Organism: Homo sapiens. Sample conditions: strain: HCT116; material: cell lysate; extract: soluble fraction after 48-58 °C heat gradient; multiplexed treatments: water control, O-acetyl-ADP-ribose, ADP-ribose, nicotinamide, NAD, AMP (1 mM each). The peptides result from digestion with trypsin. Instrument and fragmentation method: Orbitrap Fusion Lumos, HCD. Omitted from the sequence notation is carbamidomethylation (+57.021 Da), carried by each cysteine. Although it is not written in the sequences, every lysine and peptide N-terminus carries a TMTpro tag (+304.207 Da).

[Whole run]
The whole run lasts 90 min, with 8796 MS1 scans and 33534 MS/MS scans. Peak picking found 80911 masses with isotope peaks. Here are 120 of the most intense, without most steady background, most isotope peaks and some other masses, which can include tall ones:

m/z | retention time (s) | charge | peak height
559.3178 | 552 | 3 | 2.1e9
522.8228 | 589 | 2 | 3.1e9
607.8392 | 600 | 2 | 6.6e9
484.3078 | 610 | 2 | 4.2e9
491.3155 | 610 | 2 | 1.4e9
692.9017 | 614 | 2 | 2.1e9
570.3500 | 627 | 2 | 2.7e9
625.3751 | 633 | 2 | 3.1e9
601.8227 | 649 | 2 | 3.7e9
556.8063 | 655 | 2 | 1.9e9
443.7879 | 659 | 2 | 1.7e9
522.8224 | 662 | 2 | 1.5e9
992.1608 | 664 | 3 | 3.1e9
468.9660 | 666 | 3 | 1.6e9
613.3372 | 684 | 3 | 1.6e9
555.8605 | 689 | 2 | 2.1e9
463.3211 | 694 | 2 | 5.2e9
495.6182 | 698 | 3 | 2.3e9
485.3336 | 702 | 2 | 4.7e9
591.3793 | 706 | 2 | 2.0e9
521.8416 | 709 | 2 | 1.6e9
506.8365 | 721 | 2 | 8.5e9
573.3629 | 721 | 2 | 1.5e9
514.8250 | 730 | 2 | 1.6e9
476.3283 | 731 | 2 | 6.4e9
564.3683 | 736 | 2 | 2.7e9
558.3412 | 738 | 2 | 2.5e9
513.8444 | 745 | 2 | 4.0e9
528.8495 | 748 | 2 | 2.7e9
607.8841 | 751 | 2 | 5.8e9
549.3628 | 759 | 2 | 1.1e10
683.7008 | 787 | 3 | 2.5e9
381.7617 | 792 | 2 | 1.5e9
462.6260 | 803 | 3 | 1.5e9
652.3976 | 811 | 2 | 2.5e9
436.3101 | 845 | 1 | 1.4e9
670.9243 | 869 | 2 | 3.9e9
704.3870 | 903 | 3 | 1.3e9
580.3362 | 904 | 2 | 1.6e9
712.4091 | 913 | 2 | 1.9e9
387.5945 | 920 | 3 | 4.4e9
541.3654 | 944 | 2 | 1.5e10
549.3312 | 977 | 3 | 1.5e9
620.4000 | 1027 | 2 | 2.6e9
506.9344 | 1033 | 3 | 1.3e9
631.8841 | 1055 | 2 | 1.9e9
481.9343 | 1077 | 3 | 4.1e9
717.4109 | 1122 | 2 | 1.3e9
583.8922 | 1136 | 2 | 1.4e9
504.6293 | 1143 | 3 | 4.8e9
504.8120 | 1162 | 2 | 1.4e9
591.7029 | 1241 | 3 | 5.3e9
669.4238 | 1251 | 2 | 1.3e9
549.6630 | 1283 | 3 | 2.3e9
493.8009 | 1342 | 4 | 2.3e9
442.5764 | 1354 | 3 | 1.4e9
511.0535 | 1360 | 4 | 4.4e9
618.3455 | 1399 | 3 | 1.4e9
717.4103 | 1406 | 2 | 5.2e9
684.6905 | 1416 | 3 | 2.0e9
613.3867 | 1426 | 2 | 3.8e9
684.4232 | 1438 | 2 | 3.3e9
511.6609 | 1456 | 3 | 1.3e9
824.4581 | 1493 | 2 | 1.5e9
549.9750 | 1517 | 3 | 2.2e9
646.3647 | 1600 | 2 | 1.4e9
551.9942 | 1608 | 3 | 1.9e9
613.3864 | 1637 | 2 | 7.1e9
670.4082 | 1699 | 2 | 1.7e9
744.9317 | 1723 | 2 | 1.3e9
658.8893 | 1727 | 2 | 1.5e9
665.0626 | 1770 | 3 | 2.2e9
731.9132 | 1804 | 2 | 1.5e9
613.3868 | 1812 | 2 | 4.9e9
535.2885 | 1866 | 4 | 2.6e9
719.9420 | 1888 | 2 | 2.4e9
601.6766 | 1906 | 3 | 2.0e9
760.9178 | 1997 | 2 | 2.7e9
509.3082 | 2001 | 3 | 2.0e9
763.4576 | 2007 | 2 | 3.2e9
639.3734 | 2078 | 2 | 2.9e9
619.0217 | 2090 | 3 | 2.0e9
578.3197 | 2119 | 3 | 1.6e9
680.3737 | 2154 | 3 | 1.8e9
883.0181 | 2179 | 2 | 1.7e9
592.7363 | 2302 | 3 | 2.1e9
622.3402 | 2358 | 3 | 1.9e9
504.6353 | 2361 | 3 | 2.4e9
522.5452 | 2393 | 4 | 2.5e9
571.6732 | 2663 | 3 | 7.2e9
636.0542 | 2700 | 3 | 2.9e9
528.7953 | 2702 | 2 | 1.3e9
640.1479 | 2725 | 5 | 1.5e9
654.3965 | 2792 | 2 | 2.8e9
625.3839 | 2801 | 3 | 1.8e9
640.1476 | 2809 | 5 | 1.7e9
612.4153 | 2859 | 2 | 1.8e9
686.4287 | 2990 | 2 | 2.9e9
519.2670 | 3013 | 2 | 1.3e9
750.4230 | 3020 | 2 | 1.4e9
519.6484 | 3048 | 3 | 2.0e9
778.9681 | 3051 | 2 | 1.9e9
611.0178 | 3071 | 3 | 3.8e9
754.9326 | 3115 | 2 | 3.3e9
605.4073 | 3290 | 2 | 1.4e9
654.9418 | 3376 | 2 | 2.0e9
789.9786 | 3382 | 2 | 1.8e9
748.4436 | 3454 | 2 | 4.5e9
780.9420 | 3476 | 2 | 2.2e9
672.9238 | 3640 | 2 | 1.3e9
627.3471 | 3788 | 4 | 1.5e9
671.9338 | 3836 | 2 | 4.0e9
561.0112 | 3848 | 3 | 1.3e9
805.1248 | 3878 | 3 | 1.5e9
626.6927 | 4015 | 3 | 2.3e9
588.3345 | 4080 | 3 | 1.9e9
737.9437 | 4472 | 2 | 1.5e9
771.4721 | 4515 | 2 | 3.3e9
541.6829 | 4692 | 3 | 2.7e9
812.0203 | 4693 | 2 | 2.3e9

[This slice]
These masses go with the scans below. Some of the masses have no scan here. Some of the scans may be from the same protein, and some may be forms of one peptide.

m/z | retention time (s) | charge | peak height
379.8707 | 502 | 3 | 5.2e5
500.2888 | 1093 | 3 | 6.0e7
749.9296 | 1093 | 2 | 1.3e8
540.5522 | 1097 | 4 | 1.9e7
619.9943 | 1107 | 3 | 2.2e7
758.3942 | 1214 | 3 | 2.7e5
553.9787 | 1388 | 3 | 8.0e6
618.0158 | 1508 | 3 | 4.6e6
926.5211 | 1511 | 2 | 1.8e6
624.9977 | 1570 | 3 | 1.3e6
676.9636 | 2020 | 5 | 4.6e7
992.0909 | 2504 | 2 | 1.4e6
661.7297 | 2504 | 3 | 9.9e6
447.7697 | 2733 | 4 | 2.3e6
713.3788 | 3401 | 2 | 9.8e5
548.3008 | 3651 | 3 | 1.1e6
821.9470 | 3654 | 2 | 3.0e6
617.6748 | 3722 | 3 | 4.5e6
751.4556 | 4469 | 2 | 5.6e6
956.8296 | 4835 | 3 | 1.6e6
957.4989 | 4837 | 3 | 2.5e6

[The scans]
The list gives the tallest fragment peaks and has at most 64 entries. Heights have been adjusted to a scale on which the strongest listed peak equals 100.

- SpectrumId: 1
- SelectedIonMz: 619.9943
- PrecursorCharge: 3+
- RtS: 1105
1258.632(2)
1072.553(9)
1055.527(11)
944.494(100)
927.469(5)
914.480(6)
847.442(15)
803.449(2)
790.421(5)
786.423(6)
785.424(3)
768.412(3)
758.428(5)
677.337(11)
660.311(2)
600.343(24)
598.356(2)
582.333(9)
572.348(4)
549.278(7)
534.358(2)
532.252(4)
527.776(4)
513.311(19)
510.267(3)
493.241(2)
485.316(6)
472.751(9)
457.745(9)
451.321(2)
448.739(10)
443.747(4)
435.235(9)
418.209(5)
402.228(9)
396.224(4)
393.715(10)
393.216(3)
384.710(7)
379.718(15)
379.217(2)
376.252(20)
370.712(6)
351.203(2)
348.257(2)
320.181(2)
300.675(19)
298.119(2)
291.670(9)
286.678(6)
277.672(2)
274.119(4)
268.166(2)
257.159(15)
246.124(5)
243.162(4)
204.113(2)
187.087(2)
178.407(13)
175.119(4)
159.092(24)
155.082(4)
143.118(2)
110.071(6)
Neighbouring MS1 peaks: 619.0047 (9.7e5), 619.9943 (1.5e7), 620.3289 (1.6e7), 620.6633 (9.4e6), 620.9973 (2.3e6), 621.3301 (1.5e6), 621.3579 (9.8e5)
What it could be:
* AHSWQPGIQNPYR, secure, 99%
Peak annotations:
ion	m/z
y8	944.494
imm W	159.092
b3	600.343
b1	376.252
b3++	300.675
b2	513.311
y7	847.442
b2++	257.159
y5	677.337
y9-NH3	1055.527
b5-H2O++	448.739
b4++	393.715
y8++	472.751
b5++	457.745
b3-H2O	582.333
y9	1072.553
y3	435.235
b3-H2O++	291.670
b4-H2O++	384.710
y4	549.278
b4	786.423
b5	914.480
a2	485.316
imm H	110.071
y8-NH3	927.469
y6	790.421
int(SW-CO)	246.124
y3-NH3	418.209
a4	758.428
int(PG)	155.082
a3	572.348
y1	175.119
int(SW)	274.119
int(QPGI)	396.224
y4-NH3	532.252
int(PGIQN)	510.267
b4-H2O	768.412
a1	348.257
y10	1258.632
int(PGI)	268.166
y5-NH3	660.311

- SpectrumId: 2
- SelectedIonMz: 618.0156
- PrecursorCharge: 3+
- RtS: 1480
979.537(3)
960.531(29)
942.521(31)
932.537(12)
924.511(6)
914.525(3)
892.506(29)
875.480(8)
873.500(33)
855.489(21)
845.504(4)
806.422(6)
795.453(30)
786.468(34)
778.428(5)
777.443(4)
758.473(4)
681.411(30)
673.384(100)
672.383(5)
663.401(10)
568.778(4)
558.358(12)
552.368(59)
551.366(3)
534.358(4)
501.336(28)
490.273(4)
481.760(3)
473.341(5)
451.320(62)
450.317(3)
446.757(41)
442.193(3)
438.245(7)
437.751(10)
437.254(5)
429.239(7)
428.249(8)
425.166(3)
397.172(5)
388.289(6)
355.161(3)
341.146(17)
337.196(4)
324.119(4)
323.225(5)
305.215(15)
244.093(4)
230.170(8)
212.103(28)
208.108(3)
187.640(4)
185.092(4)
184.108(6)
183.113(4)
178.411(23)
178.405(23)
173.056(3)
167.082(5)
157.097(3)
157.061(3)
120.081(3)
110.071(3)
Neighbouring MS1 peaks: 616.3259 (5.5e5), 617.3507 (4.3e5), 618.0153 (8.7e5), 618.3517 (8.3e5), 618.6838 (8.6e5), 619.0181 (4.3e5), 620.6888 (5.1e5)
What it could be:
* PVGDLSSPNETK, secure, 99%
Peak annotations:
ion	m/z
b4	673.384
y1	451.320
y2	552.368
y5++	446.757
b5	786.468
b6	873.500
b7-H2O	942.521
y4	795.453
y3	681.411
y5	892.506
b7	960.531
int(PN)	212.103
b2	501.336
b6-H2O	855.489
int(PNE)	341.146
cleaved tag	305.215
a7	932.537
b3	558.358
y3-H2O	663.401
y5-H2O++	437.751
y5-NH3	875.480
y5-NH3++	438.245
int(PN-CO)	184.108
a2	473.341
int(SP-H2O)	167.082
y4-NH3	778.428
y6++	490.273
y4-H2O	777.443
int(NE)	244.093
int(SP)	185.092
y2-H2O	534.358
a6	845.504
a5	758.473
int(GD)	173.056
int(PNET)	442.193
int(VG)	157.097
y6	979.537
y6-NH3++	481.760

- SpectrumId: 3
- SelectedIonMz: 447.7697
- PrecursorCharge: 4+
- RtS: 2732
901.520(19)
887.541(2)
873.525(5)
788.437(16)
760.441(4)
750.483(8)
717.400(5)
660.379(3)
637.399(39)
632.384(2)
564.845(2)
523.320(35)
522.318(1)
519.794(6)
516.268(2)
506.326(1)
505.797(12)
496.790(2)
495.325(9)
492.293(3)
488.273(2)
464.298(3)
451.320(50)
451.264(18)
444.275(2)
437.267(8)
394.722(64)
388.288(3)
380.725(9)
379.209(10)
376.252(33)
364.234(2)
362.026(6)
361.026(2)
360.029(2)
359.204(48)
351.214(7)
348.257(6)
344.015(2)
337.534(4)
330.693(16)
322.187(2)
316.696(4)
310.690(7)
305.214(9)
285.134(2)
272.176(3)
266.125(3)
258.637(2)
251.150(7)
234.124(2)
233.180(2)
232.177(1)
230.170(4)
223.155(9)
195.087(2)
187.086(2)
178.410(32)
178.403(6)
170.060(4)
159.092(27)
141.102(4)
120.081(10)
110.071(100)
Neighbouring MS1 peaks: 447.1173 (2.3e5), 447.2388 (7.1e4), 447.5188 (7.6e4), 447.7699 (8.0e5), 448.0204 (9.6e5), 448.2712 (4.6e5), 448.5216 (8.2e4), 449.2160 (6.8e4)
What it could be:
* AFHGALHLWK, secure, 99%
Peak annotations:
ion	m/z
imm H	110.071
b5++	394.722
y1	451.320
b4++	359.204
y2	637.399
b2	523.320
b1	376.252
imm W	159.092
b6	901.520
b6++	451.264
b5	788.437
b3++	330.693
int(HGAL)	379.209
imm F	120.081
cleaved tag	305.214
int(LH-CO)	223.155
a2	495.325
y3	750.483
int(LH)	251.150
y2-NH3++	310.690
b7++	519.794
a1	348.257
b4	717.400
a6	873.525
a5	760.441
b3	660.379
int(HGA)	266.125
int(HG)	195.087
int(ALH)	322.187
y7++	564.845
y4++	444.275
int(FH)	285.134
a3	632.384
int(LHL)	364.234
y4	887.541

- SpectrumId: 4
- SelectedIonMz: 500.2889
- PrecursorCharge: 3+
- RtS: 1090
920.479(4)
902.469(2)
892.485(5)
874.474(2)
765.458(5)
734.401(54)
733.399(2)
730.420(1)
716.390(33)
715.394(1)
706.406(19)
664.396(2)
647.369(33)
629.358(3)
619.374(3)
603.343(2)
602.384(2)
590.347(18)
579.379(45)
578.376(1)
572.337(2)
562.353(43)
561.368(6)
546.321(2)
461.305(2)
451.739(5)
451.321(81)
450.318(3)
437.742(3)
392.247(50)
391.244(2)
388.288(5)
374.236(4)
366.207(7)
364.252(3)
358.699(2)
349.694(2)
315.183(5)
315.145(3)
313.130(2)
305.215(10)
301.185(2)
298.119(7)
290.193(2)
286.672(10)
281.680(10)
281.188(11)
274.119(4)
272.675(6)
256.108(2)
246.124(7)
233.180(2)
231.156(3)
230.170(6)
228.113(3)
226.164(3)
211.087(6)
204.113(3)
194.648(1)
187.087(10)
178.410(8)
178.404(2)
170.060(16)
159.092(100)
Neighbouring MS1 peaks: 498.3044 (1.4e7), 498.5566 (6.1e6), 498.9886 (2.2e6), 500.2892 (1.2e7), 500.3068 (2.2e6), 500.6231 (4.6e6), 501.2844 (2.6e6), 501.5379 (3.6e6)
What it could be:
* SPTGSWQK, secure, 99%
Peak annotations:
ion	m/z
imm W	159.092
y1	451.321
b5	734.401
b1	392.247
y2	579.379
a3	562.353
b5-H2O	716.390
b4	647.369
a5	706.406
b3	590.347
cleaved tag	305.215
y2-NH3++	281.680
int(SW-CO)	246.124
y2-H2O	561.368
y3	765.458
y5-NH3	892.485
int(SW)	274.119
b6	920.479
b4-H2O	629.358
y1++	226.164
a1	364.252
int(WQ)	315.145
a4	619.374
y2++	290.193
b6-H2O	902.469
b3-H2O	572.337
int(SW-H2O)	256.108
a2	461.305

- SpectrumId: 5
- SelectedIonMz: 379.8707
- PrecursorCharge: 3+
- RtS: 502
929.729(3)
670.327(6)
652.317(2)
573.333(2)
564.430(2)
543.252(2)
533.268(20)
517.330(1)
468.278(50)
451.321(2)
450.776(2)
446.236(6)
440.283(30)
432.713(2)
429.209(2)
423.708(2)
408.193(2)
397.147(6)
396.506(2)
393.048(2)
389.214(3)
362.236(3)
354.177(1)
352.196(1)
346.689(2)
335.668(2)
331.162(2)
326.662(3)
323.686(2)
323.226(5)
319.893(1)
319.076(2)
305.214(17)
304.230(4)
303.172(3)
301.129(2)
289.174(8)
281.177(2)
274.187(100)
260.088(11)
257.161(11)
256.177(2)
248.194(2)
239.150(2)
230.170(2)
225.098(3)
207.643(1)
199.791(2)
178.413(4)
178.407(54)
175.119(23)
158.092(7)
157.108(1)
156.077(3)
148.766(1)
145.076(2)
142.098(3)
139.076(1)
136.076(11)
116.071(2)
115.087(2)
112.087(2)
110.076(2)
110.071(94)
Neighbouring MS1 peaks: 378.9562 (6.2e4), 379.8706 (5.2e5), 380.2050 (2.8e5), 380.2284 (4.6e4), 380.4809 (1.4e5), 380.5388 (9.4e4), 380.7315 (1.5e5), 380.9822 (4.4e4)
What it could be:
* YHSGDVR, secure, 99%
Peak annotations:
ion	m/z
y2	274.187
imm H	110.071
b1	468.278
a1	440.283
y1	175.119
y5	533.268
cleaved tag	305.214
imm Y	136.076
int(SGD)	260.088
y2-NH3	257.161
y1-NH3	158.092
y6	670.327
y4	446.236
int(HSGD)	397.147
int(HS)	225.098
y6-H2O++	326.662
y3	389.214
b2++	303.172
y6-H2O	652.317
y6++	335.668
b5-H2O++	423.708
y4-NH3	429.209
b5++	432.713
y2-H2O	256.177
imm R-NH3	112.087
b3++	346.689
y1-H2O	157.108

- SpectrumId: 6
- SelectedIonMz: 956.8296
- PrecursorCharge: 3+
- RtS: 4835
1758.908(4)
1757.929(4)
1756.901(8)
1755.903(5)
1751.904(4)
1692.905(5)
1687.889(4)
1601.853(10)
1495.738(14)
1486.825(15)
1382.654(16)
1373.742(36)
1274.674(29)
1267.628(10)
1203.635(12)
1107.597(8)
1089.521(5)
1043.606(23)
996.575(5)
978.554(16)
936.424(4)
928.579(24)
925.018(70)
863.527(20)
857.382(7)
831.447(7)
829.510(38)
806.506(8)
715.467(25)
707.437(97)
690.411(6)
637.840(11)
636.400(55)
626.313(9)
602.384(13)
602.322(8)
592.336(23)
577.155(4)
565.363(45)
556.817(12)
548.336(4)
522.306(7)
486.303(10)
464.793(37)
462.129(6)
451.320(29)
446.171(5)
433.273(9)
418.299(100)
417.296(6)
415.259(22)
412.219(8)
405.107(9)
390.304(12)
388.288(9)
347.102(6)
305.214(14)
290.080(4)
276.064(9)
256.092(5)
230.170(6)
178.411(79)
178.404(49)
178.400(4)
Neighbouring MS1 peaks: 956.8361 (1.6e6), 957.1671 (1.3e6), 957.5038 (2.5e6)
What it could be:
* IPSLNVDCAVLDCEDGVAANK, secure, 99%
Peak annotations:
ion	m/z
b1	418.299
y4	707.437
y3	636.400
y2	565.363
b5	829.510
b10	1373.742
y1	451.320
b9	1274.674
b4	715.467
b6	928.579
b7	1043.606
y6	863.527
y10	1382.654
y7	978.554
b11	1486.825
cleaved tag	305.214
y11	1495.738
b3	602.384
b8	1203.635
a1	390.304
y9	1267.628
b12	1601.853
int(DCE)	405.107
int(PSLNVD)	626.313
int(DC)	276.064
y8	1107.597
y5	806.506
int(PSLN)	412.219
int(DCA)	347.102
int(CEDG)	462.129
y4-NH3	690.411
int(VDCA)	446.171
y2-NH3	548.336
int(CE)	290.080

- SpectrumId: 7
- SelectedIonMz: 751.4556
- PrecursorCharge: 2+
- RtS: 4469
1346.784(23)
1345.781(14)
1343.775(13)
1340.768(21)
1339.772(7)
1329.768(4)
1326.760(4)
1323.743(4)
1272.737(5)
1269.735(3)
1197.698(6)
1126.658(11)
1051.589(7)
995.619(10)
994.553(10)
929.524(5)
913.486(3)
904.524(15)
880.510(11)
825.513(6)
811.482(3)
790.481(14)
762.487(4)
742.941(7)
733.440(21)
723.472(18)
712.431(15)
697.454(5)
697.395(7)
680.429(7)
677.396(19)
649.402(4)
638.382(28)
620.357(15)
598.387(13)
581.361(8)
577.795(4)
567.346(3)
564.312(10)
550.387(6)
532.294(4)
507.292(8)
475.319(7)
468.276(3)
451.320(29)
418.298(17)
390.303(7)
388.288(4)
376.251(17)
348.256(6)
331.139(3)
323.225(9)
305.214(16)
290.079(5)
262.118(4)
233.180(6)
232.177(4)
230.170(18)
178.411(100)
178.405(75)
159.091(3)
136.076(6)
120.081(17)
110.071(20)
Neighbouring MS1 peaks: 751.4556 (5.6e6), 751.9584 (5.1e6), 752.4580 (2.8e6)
What it could be:
* AMGLLNFK, secure, 99%
Peak annotations:
ion	m/z
y1	451.320
b4	677.396
b1	376.251
imm F	120.081
cleaved tag	305.214
b6	904.524
y3	712.431
b5	790.481
y2	598.387
y7	1126.658
y6	995.619
b3	564.312
y2-NH3	581.361
b2	507.292
b7	1051.589
precursor-NH3++	742.941
y4	825.513
a1	348.256
a4	649.402
a5	762.487

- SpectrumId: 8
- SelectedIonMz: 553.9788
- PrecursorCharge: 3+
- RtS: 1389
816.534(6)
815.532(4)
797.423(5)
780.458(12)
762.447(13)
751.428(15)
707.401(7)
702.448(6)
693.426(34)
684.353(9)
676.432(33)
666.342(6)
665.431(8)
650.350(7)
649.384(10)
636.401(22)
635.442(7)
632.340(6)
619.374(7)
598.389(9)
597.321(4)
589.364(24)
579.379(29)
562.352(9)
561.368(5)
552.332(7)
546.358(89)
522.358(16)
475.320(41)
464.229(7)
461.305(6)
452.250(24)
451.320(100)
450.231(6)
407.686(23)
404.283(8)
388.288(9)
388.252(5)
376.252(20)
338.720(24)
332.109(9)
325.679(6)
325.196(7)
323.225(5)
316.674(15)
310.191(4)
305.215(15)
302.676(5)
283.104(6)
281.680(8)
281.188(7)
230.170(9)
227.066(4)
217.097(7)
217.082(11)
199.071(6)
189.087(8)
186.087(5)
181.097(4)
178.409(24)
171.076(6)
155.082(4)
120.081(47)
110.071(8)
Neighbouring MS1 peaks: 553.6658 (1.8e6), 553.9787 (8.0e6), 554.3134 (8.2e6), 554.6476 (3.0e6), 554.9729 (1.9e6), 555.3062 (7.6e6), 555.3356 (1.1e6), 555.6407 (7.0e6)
What it could be:
* AVAFSEDGQK, secure, 99%
Peak annotations:
ion	m/z
y1	451.320
b3	546.358
imm F	120.081
b2	475.320
b4	693.426
y2	579.379
y3	636.401
b1	376.252
y4	751.428
cleaved tag	305.215
b5-H2O	762.447
b5	780.458
int(SE)	217.082
y2-NH3	562.352
int(SED)	332.109
a4	665.431
y2-NH3++	281.680
int(SE-CO)	189.087
y3-NH3	619.374
int(SE-H2O)	199.071
y2-H2O	561.368
int(GQ)	186.087
y3-NH3++	310.191

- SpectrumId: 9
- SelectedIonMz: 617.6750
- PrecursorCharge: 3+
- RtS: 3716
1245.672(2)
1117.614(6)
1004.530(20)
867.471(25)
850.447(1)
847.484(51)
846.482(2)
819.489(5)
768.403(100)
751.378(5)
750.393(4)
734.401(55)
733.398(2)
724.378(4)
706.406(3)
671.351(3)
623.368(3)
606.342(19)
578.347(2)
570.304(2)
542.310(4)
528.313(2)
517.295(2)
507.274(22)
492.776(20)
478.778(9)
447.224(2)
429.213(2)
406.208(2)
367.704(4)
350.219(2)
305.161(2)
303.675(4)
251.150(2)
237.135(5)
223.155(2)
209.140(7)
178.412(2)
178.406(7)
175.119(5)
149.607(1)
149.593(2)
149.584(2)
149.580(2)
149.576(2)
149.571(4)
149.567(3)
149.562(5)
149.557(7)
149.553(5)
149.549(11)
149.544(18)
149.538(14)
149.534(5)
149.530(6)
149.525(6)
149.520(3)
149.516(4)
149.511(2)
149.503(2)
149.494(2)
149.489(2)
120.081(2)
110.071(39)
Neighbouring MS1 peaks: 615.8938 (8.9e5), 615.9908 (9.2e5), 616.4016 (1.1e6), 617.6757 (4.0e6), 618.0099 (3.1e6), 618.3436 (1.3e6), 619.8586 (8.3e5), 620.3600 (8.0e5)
What it could be:
* SDVQIHVPTFTFR, secure, 99%
Peak annotations:
ion	m/z
y6	768.403
b4	734.401
b5	847.484
imm H	110.071
y7	867.471
b2	507.274
b6++	492.776
y8	1004.530
b3	606.342
int(HV-CO)	209.140
y9	1117.614
int(HV)	237.135
a5	819.489
y6-NH3	751.378
y1	175.119
y6-H2O	750.393
b7++	542.310
y5	671.351
a4	706.406
imm F	120.081
int(IH-CO)	223.155
int(IH)	251.150
y2-NH3	305.161
int(PTFT)	447.224
y10	1245.672
y3-NH3	406.208
y4	570.304
int(IHV)	350.219
a3	578.347
y7-NH3	850.447

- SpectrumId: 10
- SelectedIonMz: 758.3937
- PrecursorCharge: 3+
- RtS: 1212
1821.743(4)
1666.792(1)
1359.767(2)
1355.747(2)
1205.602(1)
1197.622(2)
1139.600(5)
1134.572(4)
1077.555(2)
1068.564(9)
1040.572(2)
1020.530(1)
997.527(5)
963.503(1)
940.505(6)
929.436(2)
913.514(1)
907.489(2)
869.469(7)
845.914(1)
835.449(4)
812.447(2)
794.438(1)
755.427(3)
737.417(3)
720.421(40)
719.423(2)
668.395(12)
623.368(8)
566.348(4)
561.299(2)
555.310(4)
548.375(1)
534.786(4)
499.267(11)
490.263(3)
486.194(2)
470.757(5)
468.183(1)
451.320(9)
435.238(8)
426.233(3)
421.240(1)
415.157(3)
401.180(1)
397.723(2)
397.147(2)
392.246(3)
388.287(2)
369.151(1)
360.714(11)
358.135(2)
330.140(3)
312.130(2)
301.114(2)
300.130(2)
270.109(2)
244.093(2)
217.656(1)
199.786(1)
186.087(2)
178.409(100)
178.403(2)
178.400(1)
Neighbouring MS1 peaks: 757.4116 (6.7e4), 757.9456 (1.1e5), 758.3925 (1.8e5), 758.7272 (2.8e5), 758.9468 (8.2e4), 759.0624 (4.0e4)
What it could be:
* SYLSGGAGAAGGGGADPGN[+0.9840]K, secure, 99%
Peak annotations:
ion	m/z
y4	720.421
b3	668.395
y4++	360.714
y1	451.320
b9	1068.564
y3	623.368
b6	869.469
b7	940.505
b8	997.527
b10	1139.600
y5	835.449
y10	1134.572
y2	566.348
b2	555.310
b4	755.427
b4-H2O	737.417
b1	392.246
b5	812.447
a9	1040.572
y9	1077.555
int(GGA)	186.087
int(GGAD)	301.114
int(DPG)	270.109
int(GAD)	244.093
y8	1020.530
b5-H2O	794.438
y11	1205.602
y7	963.503

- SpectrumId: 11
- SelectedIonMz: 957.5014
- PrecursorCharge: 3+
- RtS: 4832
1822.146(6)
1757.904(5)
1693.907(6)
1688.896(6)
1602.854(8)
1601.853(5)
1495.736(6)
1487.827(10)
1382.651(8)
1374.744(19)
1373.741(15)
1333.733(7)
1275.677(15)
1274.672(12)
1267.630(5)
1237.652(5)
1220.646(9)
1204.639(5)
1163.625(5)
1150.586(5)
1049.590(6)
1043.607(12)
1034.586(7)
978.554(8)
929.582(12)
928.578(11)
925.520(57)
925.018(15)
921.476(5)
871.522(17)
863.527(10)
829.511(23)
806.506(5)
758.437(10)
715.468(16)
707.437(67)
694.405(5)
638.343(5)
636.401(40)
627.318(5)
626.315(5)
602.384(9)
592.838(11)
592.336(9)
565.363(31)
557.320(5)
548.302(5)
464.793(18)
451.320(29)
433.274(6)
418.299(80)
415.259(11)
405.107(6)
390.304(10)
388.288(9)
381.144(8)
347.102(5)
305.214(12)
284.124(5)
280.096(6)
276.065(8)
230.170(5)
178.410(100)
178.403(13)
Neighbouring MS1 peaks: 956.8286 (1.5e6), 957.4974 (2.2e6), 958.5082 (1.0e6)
What it could be:
* IPSLNVDCAVLDCEDGVAANK picked at isotope +2, secure, 99%
Peak annotations:
ion	m/z
b1	418.299
y4	707.437
y3	636.401
y2	565.363
y1	451.320
b5	829.511
b10 M+1	1374.744
b4	715.468
b10	1373.741
b9 M+1	1275.677
b6 M+1	929.582
cleaved tag	305.214
b7	1043.607
b9	1274.672
b6	928.578
y6	863.527
a1	390.304
b3	602.384
y7	978.554
int(DC)	276.065
y10	1382.651
b12 M+1	1602.854
int(DCE)	405.107
y11	1495.736
b12	1601.853
int(DCA)	347.102
y9	1267.630
int(PSLNVD) M+1	627.318
y5	806.506
int(PSLNVD)	626.315

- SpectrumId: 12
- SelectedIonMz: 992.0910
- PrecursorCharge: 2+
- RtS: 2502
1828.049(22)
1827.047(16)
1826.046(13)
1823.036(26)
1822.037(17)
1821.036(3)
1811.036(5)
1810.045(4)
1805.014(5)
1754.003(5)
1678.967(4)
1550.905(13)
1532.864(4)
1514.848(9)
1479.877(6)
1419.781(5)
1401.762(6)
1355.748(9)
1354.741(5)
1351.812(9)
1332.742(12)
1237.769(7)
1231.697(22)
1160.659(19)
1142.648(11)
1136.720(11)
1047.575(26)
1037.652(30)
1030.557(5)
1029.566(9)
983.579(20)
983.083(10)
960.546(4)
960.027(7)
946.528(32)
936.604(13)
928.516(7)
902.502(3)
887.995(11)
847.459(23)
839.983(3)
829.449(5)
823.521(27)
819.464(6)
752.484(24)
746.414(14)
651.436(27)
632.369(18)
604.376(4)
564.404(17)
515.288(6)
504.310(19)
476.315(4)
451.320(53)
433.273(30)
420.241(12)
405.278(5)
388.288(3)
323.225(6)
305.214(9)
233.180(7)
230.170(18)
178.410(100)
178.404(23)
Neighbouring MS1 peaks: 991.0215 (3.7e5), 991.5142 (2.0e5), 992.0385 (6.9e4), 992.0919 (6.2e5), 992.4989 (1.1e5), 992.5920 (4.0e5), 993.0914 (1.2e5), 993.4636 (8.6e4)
What it could be:
* QAQNTVTLATSIK, secure, 99%
Peak annotations:
ion	m/z
y1	451.320
b6	946.528
y7	1037.652
b1	433.273
y3	651.436
y5	823.521
b7	1047.575
y4	752.484
b5	847.459
b9	1231.697
precursor-NH3++	983.579
b8	1160.659
b2	504.310
b3	632.369
y2	564.404
b4	746.414
y12	1550.905
y6	936.604
b10	1332.742
y8	1136.720
b8-H2O	1142.648
precursor-H2O++	983.083
b12-H2O	1514.848
b7-H2O	1029.566
cleaved tag	305.214
y10	1351.812
b6-H2O	928.516
y9	1237.769
a5	819.464
b11-H2O	1401.762
y11	1479.877
a1	405.278
b7-NH3	1030.557
b11	1419.781
b5-H2O	829.449
a2	476.315
b12	1532.864
a3	604.376

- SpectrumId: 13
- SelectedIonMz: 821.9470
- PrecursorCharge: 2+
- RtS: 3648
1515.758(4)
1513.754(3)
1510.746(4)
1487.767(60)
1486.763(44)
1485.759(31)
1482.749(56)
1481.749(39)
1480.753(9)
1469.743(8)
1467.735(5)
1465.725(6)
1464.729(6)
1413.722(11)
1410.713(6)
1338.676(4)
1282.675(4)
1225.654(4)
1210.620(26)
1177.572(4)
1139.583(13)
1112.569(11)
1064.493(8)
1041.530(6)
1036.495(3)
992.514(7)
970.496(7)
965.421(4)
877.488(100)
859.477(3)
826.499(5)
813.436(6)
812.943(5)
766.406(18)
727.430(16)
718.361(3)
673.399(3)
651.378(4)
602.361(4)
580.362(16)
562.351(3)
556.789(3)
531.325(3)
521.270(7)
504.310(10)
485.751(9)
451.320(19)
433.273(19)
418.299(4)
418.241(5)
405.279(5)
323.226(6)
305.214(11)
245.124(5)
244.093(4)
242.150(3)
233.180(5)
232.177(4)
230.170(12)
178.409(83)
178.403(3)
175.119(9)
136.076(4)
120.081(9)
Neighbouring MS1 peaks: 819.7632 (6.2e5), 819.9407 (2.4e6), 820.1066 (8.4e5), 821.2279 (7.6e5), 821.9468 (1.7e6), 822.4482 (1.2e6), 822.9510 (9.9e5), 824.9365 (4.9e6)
What it could be:
* QAFDGFAALGVSR, secure, 99%
Peak annotations:
ion	m/z
y9	877.488
y12	1210.620
b1	433.273
b4	766.406
y11	1139.583
cleaved tag	305.214
b8	1112.569
b2	504.310
imm F	120.081
y1	175.119
y10	992.514
b6	970.496
precursor-NH3++	813.436
b7	1041.530
precursor-H2O++	812.943
y4	418.241
y2-NH3	245.124
a1	405.279
b3	651.378
b9	1225.654
b10	1282.675
y6	602.361
y5	531.325
y7	673.399
y9-H2O	859.477
int(ALG)	242.150

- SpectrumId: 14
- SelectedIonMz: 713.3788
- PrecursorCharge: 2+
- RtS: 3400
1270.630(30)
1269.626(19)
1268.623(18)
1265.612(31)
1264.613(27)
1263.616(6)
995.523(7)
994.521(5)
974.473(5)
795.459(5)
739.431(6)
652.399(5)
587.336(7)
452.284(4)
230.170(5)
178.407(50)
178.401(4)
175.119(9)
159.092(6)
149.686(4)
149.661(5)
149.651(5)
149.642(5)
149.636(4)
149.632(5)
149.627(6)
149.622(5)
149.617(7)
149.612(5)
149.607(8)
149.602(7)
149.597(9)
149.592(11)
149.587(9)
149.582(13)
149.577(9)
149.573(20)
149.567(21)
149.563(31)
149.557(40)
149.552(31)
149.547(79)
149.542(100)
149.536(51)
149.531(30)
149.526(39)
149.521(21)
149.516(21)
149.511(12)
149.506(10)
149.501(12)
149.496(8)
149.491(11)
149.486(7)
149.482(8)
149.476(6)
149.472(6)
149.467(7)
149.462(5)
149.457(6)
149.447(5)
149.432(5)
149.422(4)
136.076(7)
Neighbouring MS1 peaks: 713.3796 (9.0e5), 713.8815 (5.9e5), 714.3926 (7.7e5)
What it could be:
* FTVSWYYR, probable, 90%
Peak annotations:
ion	m/z
y1	175.119
imm Y	136.076
b4	739.431
imm W	159.092
y7	974.473
b3	652.399
b1	452.284

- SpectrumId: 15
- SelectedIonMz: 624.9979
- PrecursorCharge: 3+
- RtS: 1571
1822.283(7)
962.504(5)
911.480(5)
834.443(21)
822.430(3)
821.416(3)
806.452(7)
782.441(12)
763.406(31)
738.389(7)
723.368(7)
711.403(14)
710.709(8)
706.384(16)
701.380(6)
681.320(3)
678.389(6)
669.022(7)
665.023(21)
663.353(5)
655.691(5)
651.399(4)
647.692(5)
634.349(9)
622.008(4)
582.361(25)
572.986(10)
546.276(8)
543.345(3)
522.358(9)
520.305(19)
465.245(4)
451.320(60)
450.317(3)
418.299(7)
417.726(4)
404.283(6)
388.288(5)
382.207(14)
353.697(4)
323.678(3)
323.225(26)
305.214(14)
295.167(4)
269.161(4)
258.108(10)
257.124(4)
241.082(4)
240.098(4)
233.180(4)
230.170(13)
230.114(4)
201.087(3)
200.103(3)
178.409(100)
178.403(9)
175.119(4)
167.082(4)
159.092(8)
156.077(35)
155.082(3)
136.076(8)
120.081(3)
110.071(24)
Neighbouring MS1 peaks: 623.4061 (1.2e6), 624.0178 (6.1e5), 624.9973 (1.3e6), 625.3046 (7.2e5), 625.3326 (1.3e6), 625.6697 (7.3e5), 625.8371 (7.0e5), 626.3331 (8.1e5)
What it could be:
* SGAWGAQEAEMK, secure, 99%
Peak annotations:
ion	m/z
y1	451.320
b5	763.406
y2	582.361
b6	834.443
b3	520.305
b4	706.384
y3	711.403
cleaved tag	305.214
y4	782.441
imm W	159.092
a6	806.452
a4	678.389
y5	911.480
b7	962.504
int(GAQ)	257.124

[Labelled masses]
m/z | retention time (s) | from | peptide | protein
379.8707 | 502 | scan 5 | YHSGDVR | PTGFRN
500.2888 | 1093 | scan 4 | SPTGSWQK | PTGFRN
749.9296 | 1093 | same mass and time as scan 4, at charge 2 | SPTGSWQK | PTGFRN
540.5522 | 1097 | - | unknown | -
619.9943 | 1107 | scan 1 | AHSWQPGIQNPYR | EHBP1L1
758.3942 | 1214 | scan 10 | SYLSGGAGAAGGGGADPGN[+0.9840]K | YY1
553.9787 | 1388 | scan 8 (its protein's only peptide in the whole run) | AVAFSEDGQK | WDR55 (rests on one peptide)
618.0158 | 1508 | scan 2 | PVGDLSSPNETK | PTGFRN
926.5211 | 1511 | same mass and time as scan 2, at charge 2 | PVGDLSSPNETK | PTGFRN
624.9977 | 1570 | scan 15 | SGAWGAQEAEMK | EHBP1L1
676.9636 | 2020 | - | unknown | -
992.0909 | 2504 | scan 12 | QAQNTVTLATSIK | CLYBL
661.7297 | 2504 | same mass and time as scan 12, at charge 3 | QAQNTVTLATSIK | CLYBL
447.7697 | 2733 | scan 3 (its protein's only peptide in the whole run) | AFHGALHLWK | ELP2 (rests on one peptide)
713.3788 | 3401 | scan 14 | FTVSWYYR | PTGFRN
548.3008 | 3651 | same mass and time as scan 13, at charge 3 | QAFDGFAALGVSR | EHBP1L1
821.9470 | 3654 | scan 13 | QAFDGFAALGVSR | EHBP1L1
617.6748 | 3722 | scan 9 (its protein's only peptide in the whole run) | SDVQIHVPTFTFR | PRKRA (rests on one peptide)
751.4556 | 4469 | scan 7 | AMGLLNFK | CLYBL
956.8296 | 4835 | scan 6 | IPSLNVDCAVLDCEDGVAANK | CLYBL
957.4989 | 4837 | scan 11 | IPSLNVDCAVLDCEDGVAANK picked at isotope +2 | CLYBL

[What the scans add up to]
- Scans 1, 13 and 15: 3 peptides of EH domain-binding protein 1-like protein 1 (EHBP1L1, Q8N3D4). These scans cover residues 55-67, 949-960 and 1100-1112 of its 1523 residues.
- Scans 2, 4, 5 and 14: 4 peptides of Prostaglandin F2 receptor negative regulator (PTGFRN, Q9P2B2). These scans cover residues 215-221, 443-450, 592-603 and 801-808 of its 879 residues.
- Scans 6, 7, 11 and 12: 3 peptides of Citramalyl-CoA lyase, mitochondrial (CLYBL, Q8N0X4). These scans cover residues 62-82, 173-180 and 326-338 of its 340 residues.